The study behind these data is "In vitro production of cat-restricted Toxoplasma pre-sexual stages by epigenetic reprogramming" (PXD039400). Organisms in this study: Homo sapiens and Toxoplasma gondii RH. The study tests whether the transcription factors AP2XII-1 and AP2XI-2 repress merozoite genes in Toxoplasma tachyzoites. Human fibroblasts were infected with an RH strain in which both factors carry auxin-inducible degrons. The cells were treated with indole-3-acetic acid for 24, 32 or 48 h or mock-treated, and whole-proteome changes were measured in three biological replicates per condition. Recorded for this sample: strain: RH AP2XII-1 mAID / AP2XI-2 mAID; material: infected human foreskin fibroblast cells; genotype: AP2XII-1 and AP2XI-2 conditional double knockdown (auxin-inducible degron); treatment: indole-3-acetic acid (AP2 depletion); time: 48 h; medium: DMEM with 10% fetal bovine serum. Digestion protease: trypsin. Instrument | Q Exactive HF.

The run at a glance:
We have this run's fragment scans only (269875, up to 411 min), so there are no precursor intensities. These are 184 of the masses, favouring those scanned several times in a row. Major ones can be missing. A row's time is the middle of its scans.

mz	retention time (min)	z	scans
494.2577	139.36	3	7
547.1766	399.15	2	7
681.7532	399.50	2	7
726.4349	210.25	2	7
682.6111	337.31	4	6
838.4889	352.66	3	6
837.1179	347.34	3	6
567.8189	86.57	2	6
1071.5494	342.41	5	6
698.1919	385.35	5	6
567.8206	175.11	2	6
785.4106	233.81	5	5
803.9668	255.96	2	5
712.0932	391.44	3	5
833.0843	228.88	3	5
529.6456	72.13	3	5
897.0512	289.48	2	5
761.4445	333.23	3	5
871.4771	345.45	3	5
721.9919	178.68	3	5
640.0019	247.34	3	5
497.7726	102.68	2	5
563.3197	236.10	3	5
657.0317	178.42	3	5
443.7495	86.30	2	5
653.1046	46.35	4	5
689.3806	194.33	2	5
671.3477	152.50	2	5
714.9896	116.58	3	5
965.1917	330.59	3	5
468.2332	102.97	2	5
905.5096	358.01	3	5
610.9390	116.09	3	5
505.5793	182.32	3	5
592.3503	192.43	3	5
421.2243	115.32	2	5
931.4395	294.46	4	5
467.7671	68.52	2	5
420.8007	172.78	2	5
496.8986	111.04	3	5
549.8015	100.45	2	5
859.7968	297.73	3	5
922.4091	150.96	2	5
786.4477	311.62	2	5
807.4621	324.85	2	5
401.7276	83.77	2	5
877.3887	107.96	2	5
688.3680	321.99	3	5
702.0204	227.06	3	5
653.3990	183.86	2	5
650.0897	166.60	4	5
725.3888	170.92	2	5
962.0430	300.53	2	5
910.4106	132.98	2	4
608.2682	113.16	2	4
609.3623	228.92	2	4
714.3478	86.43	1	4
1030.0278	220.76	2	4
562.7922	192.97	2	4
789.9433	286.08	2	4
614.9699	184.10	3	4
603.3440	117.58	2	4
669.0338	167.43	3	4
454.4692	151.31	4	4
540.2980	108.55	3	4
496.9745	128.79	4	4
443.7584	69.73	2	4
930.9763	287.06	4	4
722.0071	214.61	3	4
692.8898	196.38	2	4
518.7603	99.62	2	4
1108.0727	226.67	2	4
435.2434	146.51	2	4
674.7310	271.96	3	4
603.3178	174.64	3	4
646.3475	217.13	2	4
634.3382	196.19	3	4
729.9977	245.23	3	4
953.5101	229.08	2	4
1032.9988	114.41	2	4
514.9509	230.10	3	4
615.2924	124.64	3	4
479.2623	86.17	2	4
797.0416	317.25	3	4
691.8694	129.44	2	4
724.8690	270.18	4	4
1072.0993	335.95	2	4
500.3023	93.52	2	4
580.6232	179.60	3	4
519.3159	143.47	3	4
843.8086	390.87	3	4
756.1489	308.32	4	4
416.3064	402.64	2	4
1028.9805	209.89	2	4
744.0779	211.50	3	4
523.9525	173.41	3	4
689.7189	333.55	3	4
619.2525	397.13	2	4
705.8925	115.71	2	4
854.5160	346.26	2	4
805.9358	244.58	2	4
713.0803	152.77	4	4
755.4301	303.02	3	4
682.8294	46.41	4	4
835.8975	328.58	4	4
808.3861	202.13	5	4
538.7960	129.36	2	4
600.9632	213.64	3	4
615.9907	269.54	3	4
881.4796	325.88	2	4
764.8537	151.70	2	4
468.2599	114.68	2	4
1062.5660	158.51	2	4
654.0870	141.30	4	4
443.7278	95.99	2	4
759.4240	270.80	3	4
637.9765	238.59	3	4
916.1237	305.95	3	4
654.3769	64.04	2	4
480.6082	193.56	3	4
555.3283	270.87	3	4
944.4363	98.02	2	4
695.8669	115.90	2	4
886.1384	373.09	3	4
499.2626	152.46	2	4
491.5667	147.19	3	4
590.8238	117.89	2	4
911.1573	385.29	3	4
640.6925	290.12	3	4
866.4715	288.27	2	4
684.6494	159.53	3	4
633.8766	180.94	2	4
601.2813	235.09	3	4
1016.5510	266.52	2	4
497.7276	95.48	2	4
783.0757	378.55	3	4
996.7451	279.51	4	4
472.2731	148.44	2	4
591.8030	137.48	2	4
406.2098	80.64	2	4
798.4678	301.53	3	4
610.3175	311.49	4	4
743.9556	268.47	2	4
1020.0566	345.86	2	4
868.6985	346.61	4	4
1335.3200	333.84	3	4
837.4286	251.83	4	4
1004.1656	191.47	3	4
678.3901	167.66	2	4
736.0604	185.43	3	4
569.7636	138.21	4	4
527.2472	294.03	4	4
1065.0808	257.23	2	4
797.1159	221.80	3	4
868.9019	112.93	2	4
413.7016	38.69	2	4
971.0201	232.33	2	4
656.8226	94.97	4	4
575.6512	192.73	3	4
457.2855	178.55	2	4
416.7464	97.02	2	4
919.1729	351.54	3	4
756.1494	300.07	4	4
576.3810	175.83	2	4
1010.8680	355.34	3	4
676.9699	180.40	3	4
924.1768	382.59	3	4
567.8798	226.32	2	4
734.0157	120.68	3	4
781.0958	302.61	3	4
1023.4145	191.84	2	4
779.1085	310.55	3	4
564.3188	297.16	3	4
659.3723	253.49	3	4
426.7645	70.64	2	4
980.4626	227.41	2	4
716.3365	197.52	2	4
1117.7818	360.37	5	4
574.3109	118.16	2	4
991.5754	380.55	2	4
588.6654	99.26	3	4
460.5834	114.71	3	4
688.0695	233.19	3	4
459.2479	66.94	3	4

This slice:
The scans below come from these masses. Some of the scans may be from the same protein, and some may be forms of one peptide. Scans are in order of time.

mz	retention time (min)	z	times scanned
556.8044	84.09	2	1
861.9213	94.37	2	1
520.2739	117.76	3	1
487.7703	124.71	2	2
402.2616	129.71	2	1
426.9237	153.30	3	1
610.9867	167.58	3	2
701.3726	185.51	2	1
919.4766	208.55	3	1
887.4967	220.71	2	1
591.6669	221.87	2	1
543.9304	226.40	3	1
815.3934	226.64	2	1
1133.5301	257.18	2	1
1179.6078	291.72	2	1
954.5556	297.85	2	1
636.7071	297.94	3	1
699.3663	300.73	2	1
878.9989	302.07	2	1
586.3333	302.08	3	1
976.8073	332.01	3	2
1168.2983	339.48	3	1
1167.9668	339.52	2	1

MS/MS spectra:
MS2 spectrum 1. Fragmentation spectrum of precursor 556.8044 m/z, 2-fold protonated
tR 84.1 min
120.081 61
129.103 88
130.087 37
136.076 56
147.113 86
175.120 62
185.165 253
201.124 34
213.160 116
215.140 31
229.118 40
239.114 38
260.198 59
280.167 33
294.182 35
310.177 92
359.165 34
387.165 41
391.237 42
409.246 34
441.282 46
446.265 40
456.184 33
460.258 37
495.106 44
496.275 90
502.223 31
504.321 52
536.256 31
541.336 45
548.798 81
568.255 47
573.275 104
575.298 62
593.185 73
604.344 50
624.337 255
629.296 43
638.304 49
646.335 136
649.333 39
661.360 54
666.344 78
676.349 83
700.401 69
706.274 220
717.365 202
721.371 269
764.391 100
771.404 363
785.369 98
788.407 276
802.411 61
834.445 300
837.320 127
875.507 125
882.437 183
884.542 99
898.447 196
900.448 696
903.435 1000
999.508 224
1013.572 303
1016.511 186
Candidate: LVEFGASVYK (prob. 99%)
Protein: Putative alpha-glucan water dikinase 1 (TGRH88_040250, A0A7J6K013, Toxoplasma gondii)
Identified fragments:
147.113 y1
310.177 y2
409.246 y3
496.275 y4
624.337 y6
771.404 y7
900.448 y8
999.508 y9
213.160 b2
129.103 y1-H2O
130.087 y1-NH3
391.237 y3-H2O
882.437 y8-H2O
185.165 a2
120.081 Imm-F
136.076 Imm-Y

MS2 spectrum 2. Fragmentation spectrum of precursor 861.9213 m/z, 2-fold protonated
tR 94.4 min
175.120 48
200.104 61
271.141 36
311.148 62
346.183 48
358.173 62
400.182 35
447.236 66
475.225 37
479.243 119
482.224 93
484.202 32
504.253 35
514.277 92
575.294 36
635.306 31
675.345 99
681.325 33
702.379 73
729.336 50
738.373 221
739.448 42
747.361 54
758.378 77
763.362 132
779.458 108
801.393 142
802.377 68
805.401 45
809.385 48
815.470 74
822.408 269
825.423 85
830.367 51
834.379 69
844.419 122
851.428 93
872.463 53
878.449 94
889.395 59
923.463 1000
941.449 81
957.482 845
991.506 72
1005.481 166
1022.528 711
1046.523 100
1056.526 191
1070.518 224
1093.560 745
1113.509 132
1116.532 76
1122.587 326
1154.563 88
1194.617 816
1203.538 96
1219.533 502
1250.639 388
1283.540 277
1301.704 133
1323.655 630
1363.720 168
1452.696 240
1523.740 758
Candidate: AQAEETAVTFSLEGNR (prob. 99%)
Protein: Putative alpha-glucan water dikinase 1 (TGRH88_040250, A0A7J6K013, Toxoplasma gondii)
Identified fragments:
175.120 y1
346.183 y3
475.225 y4
675.345 y6
822.408 y7
923.463 y8
1022.528 y9
1093.560 y10
1194.617 y11
1323.655 y12
1452.696 y13
1523.740 y14
200.104 b2
271.141 b3
400.182 b4
Probably mixed in: TQQIQSLALYAGQSGR, 2+, precursor 860.96. Ions: b3 358.173, y5 504.253, y6 575.294, y11 1122.587

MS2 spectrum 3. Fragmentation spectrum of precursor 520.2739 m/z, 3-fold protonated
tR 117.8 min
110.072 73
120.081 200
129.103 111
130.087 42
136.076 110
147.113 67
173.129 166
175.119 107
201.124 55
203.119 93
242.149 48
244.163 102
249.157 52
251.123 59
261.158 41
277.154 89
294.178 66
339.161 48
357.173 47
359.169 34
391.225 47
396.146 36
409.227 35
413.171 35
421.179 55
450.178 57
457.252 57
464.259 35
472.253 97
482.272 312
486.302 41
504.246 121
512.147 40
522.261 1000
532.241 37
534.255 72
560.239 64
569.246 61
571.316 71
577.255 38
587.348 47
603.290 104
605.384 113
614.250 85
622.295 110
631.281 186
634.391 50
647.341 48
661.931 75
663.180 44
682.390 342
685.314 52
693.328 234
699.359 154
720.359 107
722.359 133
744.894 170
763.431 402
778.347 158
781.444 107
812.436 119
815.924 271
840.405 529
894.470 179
Candidate: APGSGNFFVSLPTHK (prob. 90%)
Protein: Putative alpha-glucan water dikinase 1 (TGRH88_040250, A0A7J6K013, Toxoplasma gondii)
Identified fragments:
147.113 y1
482.272 y4
682.390 y6
781.444 y7
391.225 y7^2
631.281 b7
778.347 b8
129.103 y1-H2O
130.087 y1-NH3
464.259 y4-H2O
763.431 y7-H2O
614.250 b7-NH3
603.290 a7
110.072 Imm-H
120.081 Imm-F

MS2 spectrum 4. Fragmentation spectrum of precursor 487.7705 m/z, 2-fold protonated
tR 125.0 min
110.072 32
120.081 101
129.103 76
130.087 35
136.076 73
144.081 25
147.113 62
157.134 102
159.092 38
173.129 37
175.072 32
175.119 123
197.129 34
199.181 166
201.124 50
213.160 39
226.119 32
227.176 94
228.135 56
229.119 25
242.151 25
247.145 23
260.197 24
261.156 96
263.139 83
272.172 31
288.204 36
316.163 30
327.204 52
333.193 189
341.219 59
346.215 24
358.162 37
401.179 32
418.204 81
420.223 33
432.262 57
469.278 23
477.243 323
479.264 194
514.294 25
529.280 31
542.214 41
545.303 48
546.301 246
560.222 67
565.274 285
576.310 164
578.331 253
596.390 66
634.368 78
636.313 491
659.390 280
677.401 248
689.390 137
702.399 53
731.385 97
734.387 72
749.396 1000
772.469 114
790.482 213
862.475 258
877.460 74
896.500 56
Candidate: DSLINVWK (prob. 99%)
Protein: Uncharacterized protein (BN1205_033845, A0A125YN58, Toxoplasma gondii)
Identified fragments:
147.113 y1
333.193 y2
432.262 y3
546.301 y4
659.390 y5
772.469 y6
129.103 y1-H2O
130.087 y1-NH3
316.163 y2-NH3
529.280 y4-NH3
175.072 a2
159.092 Imm-W
Probably mixed in: LLLAFGGER, 2+, precursor 488.29. Ions: y1 175.119, b2 227.176, y4 418.204, y5 565.274, y6 636.313, y7 749.396, y8 862.475

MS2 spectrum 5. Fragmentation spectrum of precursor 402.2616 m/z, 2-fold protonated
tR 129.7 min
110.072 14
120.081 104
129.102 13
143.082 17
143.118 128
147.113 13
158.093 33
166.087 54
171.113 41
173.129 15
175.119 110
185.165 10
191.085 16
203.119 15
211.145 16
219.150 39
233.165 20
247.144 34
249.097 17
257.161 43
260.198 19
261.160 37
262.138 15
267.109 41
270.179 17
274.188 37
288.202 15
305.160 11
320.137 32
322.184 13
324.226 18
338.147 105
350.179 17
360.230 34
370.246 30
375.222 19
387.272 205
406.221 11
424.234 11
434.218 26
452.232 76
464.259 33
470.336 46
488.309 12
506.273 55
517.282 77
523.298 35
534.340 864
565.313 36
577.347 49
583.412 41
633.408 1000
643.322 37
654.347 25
Candidate: GIVFLVR (prob. 98%)
Protein: Putative alpha-glucan water dikinase 1 (TGRH88_040250, A0A7J6K013, Toxoplasma gondii)
Identified fragments:
175.119 y1
274.188 y2
387.272 y3
534.340 y4
633.408 y5
171.113 b2
270.179 b3
158.093 y1-NH3
257.161 y2-NH3
370.246 y3-NH3
143.118 a2
219.150 int(VF-CO)
233.165 int(FL-CO)
247.144 int(VF)
261.160 int(FL)
360.230 int(IVF)
120.081 Imm-F

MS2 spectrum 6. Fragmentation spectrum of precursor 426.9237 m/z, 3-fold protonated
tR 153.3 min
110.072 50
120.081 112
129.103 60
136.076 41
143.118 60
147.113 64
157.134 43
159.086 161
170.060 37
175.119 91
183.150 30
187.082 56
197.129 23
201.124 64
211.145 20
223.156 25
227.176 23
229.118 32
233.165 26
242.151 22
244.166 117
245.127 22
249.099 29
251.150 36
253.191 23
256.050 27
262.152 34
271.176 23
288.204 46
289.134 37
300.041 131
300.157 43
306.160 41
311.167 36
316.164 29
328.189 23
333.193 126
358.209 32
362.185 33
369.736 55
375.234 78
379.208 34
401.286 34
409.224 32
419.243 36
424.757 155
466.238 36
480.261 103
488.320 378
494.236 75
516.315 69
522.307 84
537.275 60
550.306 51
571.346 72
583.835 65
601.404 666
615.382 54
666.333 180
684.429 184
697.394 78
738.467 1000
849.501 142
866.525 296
Candidate: LADLQHILLSR (prob. 99%)
Protein: Uncharacterized protein (BN1205_023790, V4ZL32, Toxoplasma gondii)
Identified fragments:
175.119 y1
262.152 y2
375.234 y3
488.320 y4
601.404 y5
738.467 y6
369.736 y6^2
866.525 y7
300.157 b3
245.127 y2-NH3
358.209 y3-NH3
849.501 y7-NH3
424.757 y7-H2O^2
157.134 a2
201.124 int(LS)
223.156 int(HI-CO)
227.176 int(IL)
229.118 int(DL)
242.151 int(LQ)
251.150 int(HI)
379.208 int(LQH)
494.236 int(DLQH)
110.072 Imm-H

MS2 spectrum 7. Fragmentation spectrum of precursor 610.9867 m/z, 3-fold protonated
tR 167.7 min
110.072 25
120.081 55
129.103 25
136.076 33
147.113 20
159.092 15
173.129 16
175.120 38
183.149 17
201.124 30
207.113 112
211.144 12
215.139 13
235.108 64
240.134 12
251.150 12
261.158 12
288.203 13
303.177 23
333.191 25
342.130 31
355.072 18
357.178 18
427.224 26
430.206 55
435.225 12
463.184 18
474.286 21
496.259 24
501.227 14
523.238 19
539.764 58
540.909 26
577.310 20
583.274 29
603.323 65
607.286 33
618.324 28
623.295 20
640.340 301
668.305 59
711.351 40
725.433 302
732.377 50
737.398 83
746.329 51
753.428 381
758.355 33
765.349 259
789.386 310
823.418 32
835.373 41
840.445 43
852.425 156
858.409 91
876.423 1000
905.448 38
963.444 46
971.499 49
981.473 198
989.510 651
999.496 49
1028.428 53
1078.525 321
Candidate: DASRPLLPEDIQYWK (prob. 99%)
Protein: Putative alpha-glucan water dikinase 1 (TGRH88_040250, A0A7J6K013, Toxoplasma gondii)
Identified fragments:
147.113 y1
333.191 y2
496.259 y3
737.398 y5
852.425 y6
981.473 y7
1078.525 y8
539.764 y8^2
430.206 b4
640.340 b6
753.428 b7
129.103 y1-H2O
607.286 y4-NH3
963.444 y7-H2O
725.433 a7
342.130 int(PED)
357.178 int(DIQ)
583.274 int(PEDIQ)
136.076 Imm-Y
159.092 Imm-W

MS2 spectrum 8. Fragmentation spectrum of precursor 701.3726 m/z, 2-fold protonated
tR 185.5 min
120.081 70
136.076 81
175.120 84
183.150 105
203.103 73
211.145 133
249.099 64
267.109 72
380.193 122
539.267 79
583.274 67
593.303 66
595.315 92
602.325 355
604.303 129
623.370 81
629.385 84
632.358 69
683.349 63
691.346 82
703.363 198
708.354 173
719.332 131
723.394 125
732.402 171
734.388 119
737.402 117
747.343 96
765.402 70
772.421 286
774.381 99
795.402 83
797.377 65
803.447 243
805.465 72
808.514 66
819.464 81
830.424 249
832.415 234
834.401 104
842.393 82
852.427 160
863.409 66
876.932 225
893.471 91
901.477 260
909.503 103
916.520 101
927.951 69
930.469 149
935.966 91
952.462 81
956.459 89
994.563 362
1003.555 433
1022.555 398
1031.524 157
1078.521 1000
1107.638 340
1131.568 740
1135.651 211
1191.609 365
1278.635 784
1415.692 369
Candidate: PLLPEDIQYWK (prob. 35%) / another sequence or form (prob. 65%)
Protein: Putative alpha-glucan water dikinase 1 (TGRH88_040250, A0A7J6K013, Toxoplasma gondii), if the peptide is right
Identified fragments:
737.402 y5
852.427 y6
1078.521 y8
1191.609 y9
211.145 b2
183.150 a2
136.076 Imm-Y

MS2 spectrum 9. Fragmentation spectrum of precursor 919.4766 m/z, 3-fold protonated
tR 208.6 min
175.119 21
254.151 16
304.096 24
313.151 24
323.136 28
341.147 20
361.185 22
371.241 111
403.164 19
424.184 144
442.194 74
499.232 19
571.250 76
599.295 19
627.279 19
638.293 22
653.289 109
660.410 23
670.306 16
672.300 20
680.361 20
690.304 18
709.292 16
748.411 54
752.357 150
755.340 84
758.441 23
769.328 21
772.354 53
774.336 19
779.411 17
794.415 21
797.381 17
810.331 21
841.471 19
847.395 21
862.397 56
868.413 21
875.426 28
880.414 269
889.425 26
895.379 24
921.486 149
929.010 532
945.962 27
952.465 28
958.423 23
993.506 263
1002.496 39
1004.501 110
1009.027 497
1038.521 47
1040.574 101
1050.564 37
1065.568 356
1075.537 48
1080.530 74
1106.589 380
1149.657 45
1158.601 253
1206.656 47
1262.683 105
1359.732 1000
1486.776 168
Candidate: GAPSQWIC[+57.0215]PPPEMRPPGTVLVDPVR (prob. 90%)
Protein: Putative alpha-glucan water dikinase 1 (TGRH88_040250, A0A7J6K013, Toxoplasma gondii)
Identified fragments:
175.119 y1
371.241 y3
1149.657 y11
929.010 y17^2
1009.027 y18^2
1065.568 y19^2
1158.601 y20^2
313.151 b4
627.279 b6
424.184 b5-NH3
599.295 a6
499.232 int(PSQW)

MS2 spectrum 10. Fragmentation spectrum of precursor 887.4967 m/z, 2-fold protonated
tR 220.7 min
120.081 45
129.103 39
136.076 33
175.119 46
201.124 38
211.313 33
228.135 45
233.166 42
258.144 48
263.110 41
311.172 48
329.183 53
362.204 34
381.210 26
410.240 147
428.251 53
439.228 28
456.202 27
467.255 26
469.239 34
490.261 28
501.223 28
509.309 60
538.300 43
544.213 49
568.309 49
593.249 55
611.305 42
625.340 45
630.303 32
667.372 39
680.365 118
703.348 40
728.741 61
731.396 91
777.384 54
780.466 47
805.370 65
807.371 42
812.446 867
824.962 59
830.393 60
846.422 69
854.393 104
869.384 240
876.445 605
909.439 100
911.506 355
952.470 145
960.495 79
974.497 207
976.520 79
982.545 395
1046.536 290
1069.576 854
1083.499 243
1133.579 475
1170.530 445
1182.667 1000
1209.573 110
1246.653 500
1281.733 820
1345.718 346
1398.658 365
Candidate: TVGAVVLSAVPAM[+15.9949]LC[+57.0215]LR with an M+1 precursor (prob. 99%)
Protein: Uncharacterized protein (BN1205_033845, A0A125YN58, Toxoplasma gondii)
Identified fragments:
175.119 y1
876.445 y7
1046.536 y9
1133.579 y10
1246.653 y11
1345.718 y12
201.124 b2
258.144 b3
329.183 b4
428.251 b5
812.446 y7-CH4SO
982.545 y9-CH4SO
1069.576 y10-CH4SO
1182.667 y11-CH4SO
1281.733 y12-CH4SO
311.172 b4-H2O
410.240 b5-H2O
509.309 b6-H2O
780.466 b9-H2O
228.135 int(VGA)

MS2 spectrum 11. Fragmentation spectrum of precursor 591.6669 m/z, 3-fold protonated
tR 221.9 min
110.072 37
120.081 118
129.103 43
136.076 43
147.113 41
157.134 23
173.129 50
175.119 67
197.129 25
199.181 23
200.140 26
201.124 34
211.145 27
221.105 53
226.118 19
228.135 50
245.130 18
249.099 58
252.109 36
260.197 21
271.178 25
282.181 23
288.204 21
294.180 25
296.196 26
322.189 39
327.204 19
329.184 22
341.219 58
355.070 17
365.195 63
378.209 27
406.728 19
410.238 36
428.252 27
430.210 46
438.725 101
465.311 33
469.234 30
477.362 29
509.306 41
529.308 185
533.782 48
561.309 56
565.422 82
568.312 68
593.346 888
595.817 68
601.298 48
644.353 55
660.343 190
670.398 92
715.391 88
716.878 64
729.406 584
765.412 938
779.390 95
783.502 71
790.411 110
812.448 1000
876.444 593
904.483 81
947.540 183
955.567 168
Candidate: TVGAVVLSAVPAM[+15.9949]LC[+57.0215]LR (prob. 99%)
Protein: Uncharacterized protein (BN1205_033845, A0A125YN58, Toxoplasma gondii)
Identified fragments:
175.119 y1
288.204 y2
779.390 y6
876.444 y7
438.725 y7^2
201.124 b2
329.184 b4
428.252 b5
271.178 y2-NH3
644.353 y5-CH4SO
715.391 y6-CH4SO
812.448 y7-CH4SO
406.728 y7-CH4SO^2
430.210 y7-NH3^2
410.238 b5-H2O
509.306 b6-H2O
173.129 a2

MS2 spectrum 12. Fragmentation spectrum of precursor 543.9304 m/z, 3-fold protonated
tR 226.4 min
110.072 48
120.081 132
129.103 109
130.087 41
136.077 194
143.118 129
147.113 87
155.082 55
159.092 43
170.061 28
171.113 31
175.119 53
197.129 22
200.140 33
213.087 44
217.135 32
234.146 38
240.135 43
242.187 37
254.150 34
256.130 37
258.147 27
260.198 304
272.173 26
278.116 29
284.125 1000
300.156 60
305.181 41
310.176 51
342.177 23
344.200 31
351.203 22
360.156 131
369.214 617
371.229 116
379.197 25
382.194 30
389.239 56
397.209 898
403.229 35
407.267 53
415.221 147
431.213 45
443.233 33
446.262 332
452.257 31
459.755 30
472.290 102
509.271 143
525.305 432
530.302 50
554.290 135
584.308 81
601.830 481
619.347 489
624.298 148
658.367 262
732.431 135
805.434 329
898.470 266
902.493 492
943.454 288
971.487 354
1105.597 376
Candidate: YNLMHSFLDGFASK (prob. 90%)
Protein: Putative alpha-glucan water dikinase 1 (TGRH88_040250, A0A7J6K013, Toxoplasma gondii)
Identified fragments:
147.113 y1
234.146 y2
305.181 y3
452.257 y4
509.271 y5
624.298 y6
971.487 y9
278.116 b2
129.103 y1-H2O
130.087 y1-NH3
110.072 Imm-H
120.081 Imm-F
136.077 Imm-Y
Probably mixed in: GIEKPPFELPDFIK, 3+, precursor 543.97. Ions: b2 171.113, y2 260.198, b3 300.156, y3 407.267, b5 525.305, y5 619.347, y6 732.431, b8 898.470, y9 1105.597

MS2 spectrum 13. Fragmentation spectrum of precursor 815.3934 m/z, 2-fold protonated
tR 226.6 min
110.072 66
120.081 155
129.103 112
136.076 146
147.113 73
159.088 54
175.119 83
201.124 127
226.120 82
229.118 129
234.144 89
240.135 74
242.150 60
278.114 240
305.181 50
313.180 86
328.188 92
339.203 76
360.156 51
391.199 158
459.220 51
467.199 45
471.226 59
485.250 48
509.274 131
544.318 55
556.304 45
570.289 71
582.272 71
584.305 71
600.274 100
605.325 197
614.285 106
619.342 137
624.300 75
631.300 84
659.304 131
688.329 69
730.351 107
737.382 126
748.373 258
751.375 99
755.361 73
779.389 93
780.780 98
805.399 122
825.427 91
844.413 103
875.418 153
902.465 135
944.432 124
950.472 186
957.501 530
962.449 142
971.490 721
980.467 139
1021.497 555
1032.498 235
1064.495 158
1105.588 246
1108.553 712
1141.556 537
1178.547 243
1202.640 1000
Same neutral mass as scan 12, in a different charge state and at about the same time. The peaks in common include scan 12's b2, y1, y2, y3, y5, y6 and y9.
Candidate: YNLMHSFLDGFASK (prob. 99%)
Protein: Putative alpha-glucan water dikinase 1 (TGRH88_040250, A0A7J6K013, Toxoplasma gondii)
Identified fragments:
147.113 y1
234.144 y2
305.181 y3
509.274 y5
624.300 y6
737.382 y7
971.490 y9
1108.553 y10
278.114 b2
391.199 b3
659.304 b5
1178.547 b10
129.103 y1-H2O
631.300 a5
485.250 int(HSFL)
110.072 Imm-H
120.081 Imm-F
136.076 Imm-Y

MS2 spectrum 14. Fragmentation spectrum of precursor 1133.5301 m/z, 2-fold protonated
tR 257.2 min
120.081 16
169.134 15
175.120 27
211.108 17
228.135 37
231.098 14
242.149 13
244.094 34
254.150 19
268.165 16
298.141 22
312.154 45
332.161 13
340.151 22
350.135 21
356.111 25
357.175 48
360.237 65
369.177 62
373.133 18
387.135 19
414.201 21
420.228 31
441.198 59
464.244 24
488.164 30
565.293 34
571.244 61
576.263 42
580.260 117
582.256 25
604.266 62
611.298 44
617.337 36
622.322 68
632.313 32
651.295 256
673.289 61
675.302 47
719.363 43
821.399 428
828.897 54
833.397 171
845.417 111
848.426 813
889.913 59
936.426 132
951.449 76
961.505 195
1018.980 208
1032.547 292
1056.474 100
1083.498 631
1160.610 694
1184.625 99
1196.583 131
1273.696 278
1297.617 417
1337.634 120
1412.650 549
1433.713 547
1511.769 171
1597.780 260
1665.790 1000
Candidate: INEEDPGVDTLFDGIAC[+57.0215]C[+57.0215]LK (prob. 99%)
Protein: Putative alpha-glucan water dikinase 1 (TGRH88_040250, A0A7J6K013, Toxoplasma gondii)
Identified fragments:
420.228 y3
580.260 y4
651.295 y5
821.399 y7
936.426 y8
1083.498 y9
1196.583 y10
1297.617 y11
1412.650 y12
1665.790 y15
833.397 y15^2
228.135 b2
357.175 b3
211.108 b2-NH3
340.151 b3-NH3
242.149 int(GIA)
244.094 int(NE)
254.150 int(PGV)
369.177 int(DPGV)
373.133 int(NEE)
488.164 int(NEED)
120.081 Imm-F

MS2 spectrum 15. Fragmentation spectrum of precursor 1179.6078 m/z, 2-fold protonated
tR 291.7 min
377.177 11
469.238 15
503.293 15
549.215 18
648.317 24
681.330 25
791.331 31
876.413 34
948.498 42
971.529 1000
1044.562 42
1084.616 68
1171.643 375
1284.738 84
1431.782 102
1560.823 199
Candidate: AYWTQFEFLSIPGSQVSLQR with an M+1 precursor (prob. 90%)
Protein: Putative alpha-glucan water dikinase 1 (TGRH88_040250, A0A7J6K013, Toxoplasma gondii)
Identified fragments:
503.293 y4
971.529 y9
1084.616 y10
1171.643 y11
1284.738 y12
1431.782 y13
1560.823 y14
469.238 int(PGSQV)

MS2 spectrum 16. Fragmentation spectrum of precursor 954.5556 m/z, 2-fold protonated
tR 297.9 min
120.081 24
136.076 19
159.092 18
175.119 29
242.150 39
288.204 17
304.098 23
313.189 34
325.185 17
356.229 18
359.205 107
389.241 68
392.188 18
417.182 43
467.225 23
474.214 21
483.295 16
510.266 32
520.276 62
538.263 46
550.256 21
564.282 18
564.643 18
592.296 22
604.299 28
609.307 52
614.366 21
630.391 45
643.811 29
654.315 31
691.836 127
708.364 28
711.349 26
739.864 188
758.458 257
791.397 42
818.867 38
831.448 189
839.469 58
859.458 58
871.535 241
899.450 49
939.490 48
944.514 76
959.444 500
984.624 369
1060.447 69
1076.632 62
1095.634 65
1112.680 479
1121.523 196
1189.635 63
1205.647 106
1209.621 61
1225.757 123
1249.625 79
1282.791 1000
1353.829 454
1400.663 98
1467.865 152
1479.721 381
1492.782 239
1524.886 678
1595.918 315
Candidate: AGLAAGNAGLQLLQQLTIR (prob. 99%)
Protein: Putative alpha-glucan water dikinase 1 (TGRH88_040250, A0A7J6K013, Toxoplasma gondii)
Identified fragments:
175.119 y1
288.204 y2
630.391 y5
758.458 y6
871.535 y7
984.624 y8
1112.680 y9
1225.757 y10
1282.791 y11
1353.829 y12
1467.865 y13
1524.886 y14
1595.918 y15
242.150 b3
313.189 b4
1095.634 y9-NH3
538.263 b7-NH3
609.307 b8-NH3
483.295 int(QLLQ)

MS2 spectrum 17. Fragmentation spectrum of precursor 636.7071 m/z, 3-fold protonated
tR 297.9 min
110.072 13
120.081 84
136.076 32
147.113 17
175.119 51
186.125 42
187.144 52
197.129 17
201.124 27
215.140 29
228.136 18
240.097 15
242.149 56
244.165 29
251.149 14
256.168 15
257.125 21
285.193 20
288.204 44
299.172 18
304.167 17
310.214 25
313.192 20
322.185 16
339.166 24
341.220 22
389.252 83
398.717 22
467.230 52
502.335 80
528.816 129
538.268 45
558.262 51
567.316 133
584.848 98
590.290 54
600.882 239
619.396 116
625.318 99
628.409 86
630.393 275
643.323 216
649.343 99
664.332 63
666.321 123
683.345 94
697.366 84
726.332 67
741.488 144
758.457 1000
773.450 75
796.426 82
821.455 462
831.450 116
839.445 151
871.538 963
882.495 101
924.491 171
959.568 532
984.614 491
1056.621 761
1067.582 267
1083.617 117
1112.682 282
The same neutral mass as scan 16, at another charge and at about the same time. Shared peaks include that scan's b4, y1, y2, y5, y6, y7, y8 and y9.
Candidate: AGLAAGNAGLQLLQQLTIR (prob. 99%)
Protein: Putative alpha-glucan water dikinase 1 (TGRH88_040250, A0A7J6K013, Toxoplasma gondii)
Identified fragments:
175.119 y1
288.204 y2
389.252 y3
502.335 y4
630.393 y5
758.457 y6
871.538 y7
984.614 y8
1112.682 y9
242.149 b3
313.192 b4
683.345 b9
796.426 b10
924.491 b11
186.125 y3-H2O^2
538.268 b7-NH3
666.321 b9-NH3
285.193 a4
187.144 int(LT-CO)
197.129 int(LT-H2O)
215.140 int(LT)
256.168 int(LAA)
257.125 int(QQ)
299.172 int(GLQ)
Probably mixed in: LHASSFPVFVSDALFLR, 3+, precursor 636.01. Ions: b2 251.149, b3 322.185, y5 619.396, b6 643.323, y7 821.455, b8 839.445

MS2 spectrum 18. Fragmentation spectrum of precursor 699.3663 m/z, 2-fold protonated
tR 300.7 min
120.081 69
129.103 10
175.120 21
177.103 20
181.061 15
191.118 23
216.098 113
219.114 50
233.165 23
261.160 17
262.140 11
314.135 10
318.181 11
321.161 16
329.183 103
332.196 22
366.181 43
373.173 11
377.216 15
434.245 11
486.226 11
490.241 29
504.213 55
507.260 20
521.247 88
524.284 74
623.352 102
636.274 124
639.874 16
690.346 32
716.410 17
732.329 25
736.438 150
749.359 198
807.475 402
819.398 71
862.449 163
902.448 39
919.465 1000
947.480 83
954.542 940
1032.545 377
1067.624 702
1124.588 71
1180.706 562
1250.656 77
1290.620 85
Candidate: FAFLGLLDW[+31.9898]QR (prob. 85%) / another sequence or form (prob. 15%)
Protein: Putative alpha-glucan water dikinase 1 (TGRH88_040250, A0A7J6K013, Toxoplasma gondii)
Identified fragments:
175.120 y1
521.247 y3
636.274 y4
749.359 y5
862.449 y6
919.465 y7
1032.545 y8
1250.656 y10
219.114 b2
366.181 b3
732.329 y5-NH3
191.118 a2
318.181 int(FLG)
332.196 int(AFL)
120.081 Imm-F

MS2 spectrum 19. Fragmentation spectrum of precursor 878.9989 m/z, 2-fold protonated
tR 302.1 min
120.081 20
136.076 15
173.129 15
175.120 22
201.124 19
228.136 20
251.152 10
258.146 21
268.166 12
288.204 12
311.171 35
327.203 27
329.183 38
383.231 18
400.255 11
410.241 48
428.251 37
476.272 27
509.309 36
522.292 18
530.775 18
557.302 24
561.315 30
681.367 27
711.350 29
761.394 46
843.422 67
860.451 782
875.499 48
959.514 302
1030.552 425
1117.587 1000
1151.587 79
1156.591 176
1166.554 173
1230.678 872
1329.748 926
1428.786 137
Compared with scan 11, the neutral mass is about 16.00 Da lighter. The peaks in common include that scan's b2, b4, b5, y1 and y2. Shifted by that mass: scan 11's y7 to 860.451.
Candidate: TVGAVVLSAVPAMLC[+57.0215]LR (prob. 99%)
Protein: Uncharacterized protein (BN1205_033845, A0A125YN58, Toxoplasma gondii)
Identified fragments:
175.120 y1
288.204 y2
561.315 y4
860.451 y7
959.514 y8
1030.552 y9
1117.587 y10
1230.678 y11
1329.748 y12
201.124 b2
258.146 b3
329.183 b4
428.251 b5
843.422 y7-NH3
311.171 b4-H2O
410.241 b5-H2O
509.309 b6-H2O
173.129 a2
400.255 a5
228.136 int(VGA)
268.166 int(AVP)
327.203 int(VGAV)

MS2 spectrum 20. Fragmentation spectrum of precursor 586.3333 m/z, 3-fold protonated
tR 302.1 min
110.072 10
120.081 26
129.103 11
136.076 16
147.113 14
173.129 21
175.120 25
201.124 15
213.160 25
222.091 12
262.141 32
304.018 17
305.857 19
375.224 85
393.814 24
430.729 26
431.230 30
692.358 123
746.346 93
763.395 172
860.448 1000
Same neutral mass as scan 19, at another charge and at about the same time. Recurring here: scan 19's b2, y1 and y7.
Candidate: TVGAVVLSAVPAMLC[+57.0215]LR (prob. 90%)
Protein: Uncharacterized protein (BN1205_033845, A0A125YN58, Toxoplasma gondii)
Identified fragments:
175.120 y1
692.358 y5
763.395 y6
860.448 y7
430.729 y7^2
201.124 b2
173.129 a2
213.160 int(VL)

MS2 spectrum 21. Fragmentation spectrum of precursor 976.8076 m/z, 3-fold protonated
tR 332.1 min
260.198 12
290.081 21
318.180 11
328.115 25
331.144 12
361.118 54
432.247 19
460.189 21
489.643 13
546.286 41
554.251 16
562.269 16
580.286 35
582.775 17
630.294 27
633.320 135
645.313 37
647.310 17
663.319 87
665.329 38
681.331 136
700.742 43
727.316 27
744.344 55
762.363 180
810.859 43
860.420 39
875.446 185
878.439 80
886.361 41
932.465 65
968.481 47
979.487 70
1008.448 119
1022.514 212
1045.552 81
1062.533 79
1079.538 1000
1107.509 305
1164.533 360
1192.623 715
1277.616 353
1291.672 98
Candidate: LHNNTTPDDVGIC[+57.0215]EAVIGFLESNGDLK (prob. 99%)
Protein: Putative alpha-glucan water dikinase 1 (TGRH88_040250, A0A7J6K013, Toxoplasma gondii)
Identified fragments:
260.198 y2
432.247 y4
546.286 y5
633.320 y6
762.363 y7
875.446 y8
1022.514 y9
1079.538 y10
1192.623 y11
1291.672 y12
580.286 b5
681.331 b6
1008.448 b9
1107.509 b10
554.251 b10^2
1164.533 b11
582.775 b11^2
1277.616 b12
744.344 y7-H2O
562.269 b5-H2O
663.319 b6-H2O
810.859 b15-NH3^2
290.081 int(C[+57.0215]E)
318.180 int(IGF)
328.115 int(PDD)
331.144 int(GIC[+57.0215])
361.118 int(C[+57.0215]EA)
460.189 int(GIC[+57.0215]E)

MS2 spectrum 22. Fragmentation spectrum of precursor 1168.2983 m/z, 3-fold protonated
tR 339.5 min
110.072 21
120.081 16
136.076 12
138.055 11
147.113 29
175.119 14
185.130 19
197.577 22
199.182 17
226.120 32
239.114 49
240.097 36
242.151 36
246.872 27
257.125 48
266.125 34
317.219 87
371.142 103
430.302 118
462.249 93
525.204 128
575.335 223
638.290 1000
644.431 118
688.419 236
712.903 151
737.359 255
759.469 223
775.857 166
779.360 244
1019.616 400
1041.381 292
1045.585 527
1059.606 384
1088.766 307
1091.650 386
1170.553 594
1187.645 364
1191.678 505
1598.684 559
Candidate: QQGGGNLVLPVHQLLQENEQQTAFLDTIIAVK with an M+1 precursor (prob. 45%) / QQGGGN[+0.9840]LVLPVHQLLQENEQQTAFLDTIIAVK (prob. 35%) / another sequence or form (prob. 20%)
Protein: Putative alpha-glucan water dikinase 1 (TGRH88_040250, A0A7J6K013, Toxoplasma gondii), if the peptide is right
Identified fragments for the first candidate:
147.113 y1
317.219 y3
430.302 y4
644.431 y6
759.469 y7
1019.616 y9
257.125 b2
239.114 b2-H2O
240.097 b2-NH3
525.204 b6-NH3
638.290 b7-NH3
737.359 b8-NH3
1045.585 b11-H2O
185.130 int(IA)
242.151 int(QL)
266.125 int(HQ)
462.249 int(PVHQ)
575.335 int(PVHQL)
688.419 int(PVHQLL)
110.072 Imm-H
120.081 Imm-F

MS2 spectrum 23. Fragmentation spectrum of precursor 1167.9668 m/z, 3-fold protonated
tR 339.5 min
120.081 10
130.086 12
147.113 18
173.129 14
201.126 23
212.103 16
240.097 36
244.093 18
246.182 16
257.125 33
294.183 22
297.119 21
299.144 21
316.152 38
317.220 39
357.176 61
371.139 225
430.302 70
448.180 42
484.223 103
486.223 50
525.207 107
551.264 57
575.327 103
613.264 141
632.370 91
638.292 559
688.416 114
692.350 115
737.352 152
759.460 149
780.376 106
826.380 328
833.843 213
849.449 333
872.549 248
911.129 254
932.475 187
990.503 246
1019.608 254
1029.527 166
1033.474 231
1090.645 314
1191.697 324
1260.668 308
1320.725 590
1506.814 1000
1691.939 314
Candidate: QQGGGNLVLPVHQLLQENEQQTAFLDTIIAVK (prob. 90%)
Protein: Putative alpha-glucan water dikinase 1 (TGRH88_040250, A0A7J6K013, Toxoplasma gondii)
Identified fragments:
147.113 y1
246.182 y2
317.220 y3
430.302 y4
759.460 y7
872.549 y8
1019.608 y9
1090.645 y10
1191.697 y11
257.125 b2
130.086 y1-NH3
1260.668 y22-H2O^2
240.097 b2-NH3
297.119 b3-NH3
525.207 b6-NH3
638.292 b7-NH3
737.352 b8-NH3
849.449 b9-H2O
575.327 int(PVHQL)
688.416 int(PVHQLL)
120.081 Imm-F

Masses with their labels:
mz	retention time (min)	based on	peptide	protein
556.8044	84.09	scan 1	LVEFGASVYK	Putative alpha-glucan water dikinase 1 (A0A7J6K013)
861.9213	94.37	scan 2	AQAEETAVTFSLEGNR	Putative alpha-glucan water dikinase 1 (A0A7J6K013)
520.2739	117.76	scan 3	APGSGNFFVSLPTHK	Putative alpha-glucan water dikinase 1 (A0A7J6K013)
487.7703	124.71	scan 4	DSLINVWK	Uncharacterized protein (A0A125YN58)
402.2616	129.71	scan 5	GIVFLVR	Putative alpha-glucan water dikinase 1 (A0A7J6K013)
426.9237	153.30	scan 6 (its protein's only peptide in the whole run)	LADLQHILLSR	Uncharacterized protein (V4ZL32) (rests on one peptide)
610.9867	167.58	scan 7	DASRPLLPEDIQYWK	Putative alpha-glucan water dikinase 1 (A0A7J6K013)
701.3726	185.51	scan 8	PLLPEDIQYWK (only a guess)	Putative alpha-glucan water dikinase 1 (A0A7J6K013), if the peptide is right
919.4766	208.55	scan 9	GAPSQWIC[+57.0215]PPPEMRPPGTVLVDPVR	Putative alpha-glucan water dikinase 1 (A0A7J6K013)
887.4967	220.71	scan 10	TVGAVVLSAVPAM[+15.9949]LC[+57.0215]LR with an M+1 precursor	Uncharacterized protein (A0A125YN58)
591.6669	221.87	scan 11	TVGAVVLSAVPAM[+15.9949]LC[+57.0215]LR	Uncharacterized protein (A0A125YN58)
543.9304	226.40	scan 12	YNLMHSFLDGFASK	Putative alpha-glucan water dikinase 1 (A0A7J6K013)
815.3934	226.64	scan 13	YNLMHSFLDGFASK	Putative alpha-glucan water dikinase 1 (A0A7J6K013)
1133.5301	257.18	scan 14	INEEDPGVDTLFDGIAC[+57.0215]C[+57.0215]LK	Putative alpha-glucan water dikinase 1 (A0A7J6K013)
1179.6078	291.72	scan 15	AYWTQFEFLSIPGSQVSLQR with an M+1 precursor	Putative alpha-glucan water dikinase 1 (A0A7J6K013)
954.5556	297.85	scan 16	AGLAAGNAGLQLLQQLTIR	Putative alpha-glucan water dikinase 1 (A0A7J6K013)
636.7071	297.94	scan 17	AGLAAGNAGLQLLQQLTIR	Putative alpha-glucan water dikinase 1 (A0A7J6K013)
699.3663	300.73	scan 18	FAFLGLLDW[+31.9898]QR	Putative alpha-glucan water dikinase 1 (A0A7J6K013)
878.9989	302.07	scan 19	TVGAVVLSAVPAMLC[+57.0215]LR	Uncharacterized protein (A0A125YN58)
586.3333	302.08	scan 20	TVGAVVLSAVPAMLC[+57.0215]LR	Uncharacterized protein (A0A125YN58)
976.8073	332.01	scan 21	LHNNTTPDDVGIC[+57.0215]EAVIGFLESNGDLK	Putative alpha-glucan water dikinase 1 (A0A7J6K013)
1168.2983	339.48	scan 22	QQGGGNLVLPVHQLLQENEQQTAFLDTIIAVK with an M+1 precursor (only a guess)	Putative alpha-glucan water dikinase 1 (A0A7J6K013), if the peptide is right
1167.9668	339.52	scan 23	QQGGGNLVLPVHQLLQENEQQTAFLDTIIAVK	Putative alpha-glucan water dikinase 1 (A0A7J6K013)

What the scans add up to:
- Scans 1, 2, 3, 5, 7, 9, 12, 13, 14, 15, 16, 17, 18, 21 and 23: 13 peptides of Putative alpha-glucan water dikinase 1 (TGRH88_040250, A0A7J6K013, Toxoplasma gondii). These scans cover residues 23-38, 155-186, 194-208, 331-350, 363-369, 379-393, 533-557, 571-589, 598-617, 637-646, 672-685, 765-775 and 854-880 of its 1715 residues. Scans 8 and 22 may belong here too.
- Scans 4, 10, 11, 19 and 20: 2 peptides of Uncharacterized protein (BN1205_033845, A0A125YN58, Toxoplasma gondii). These scans cover residues 65-81 and 158-165 of its 185 residues.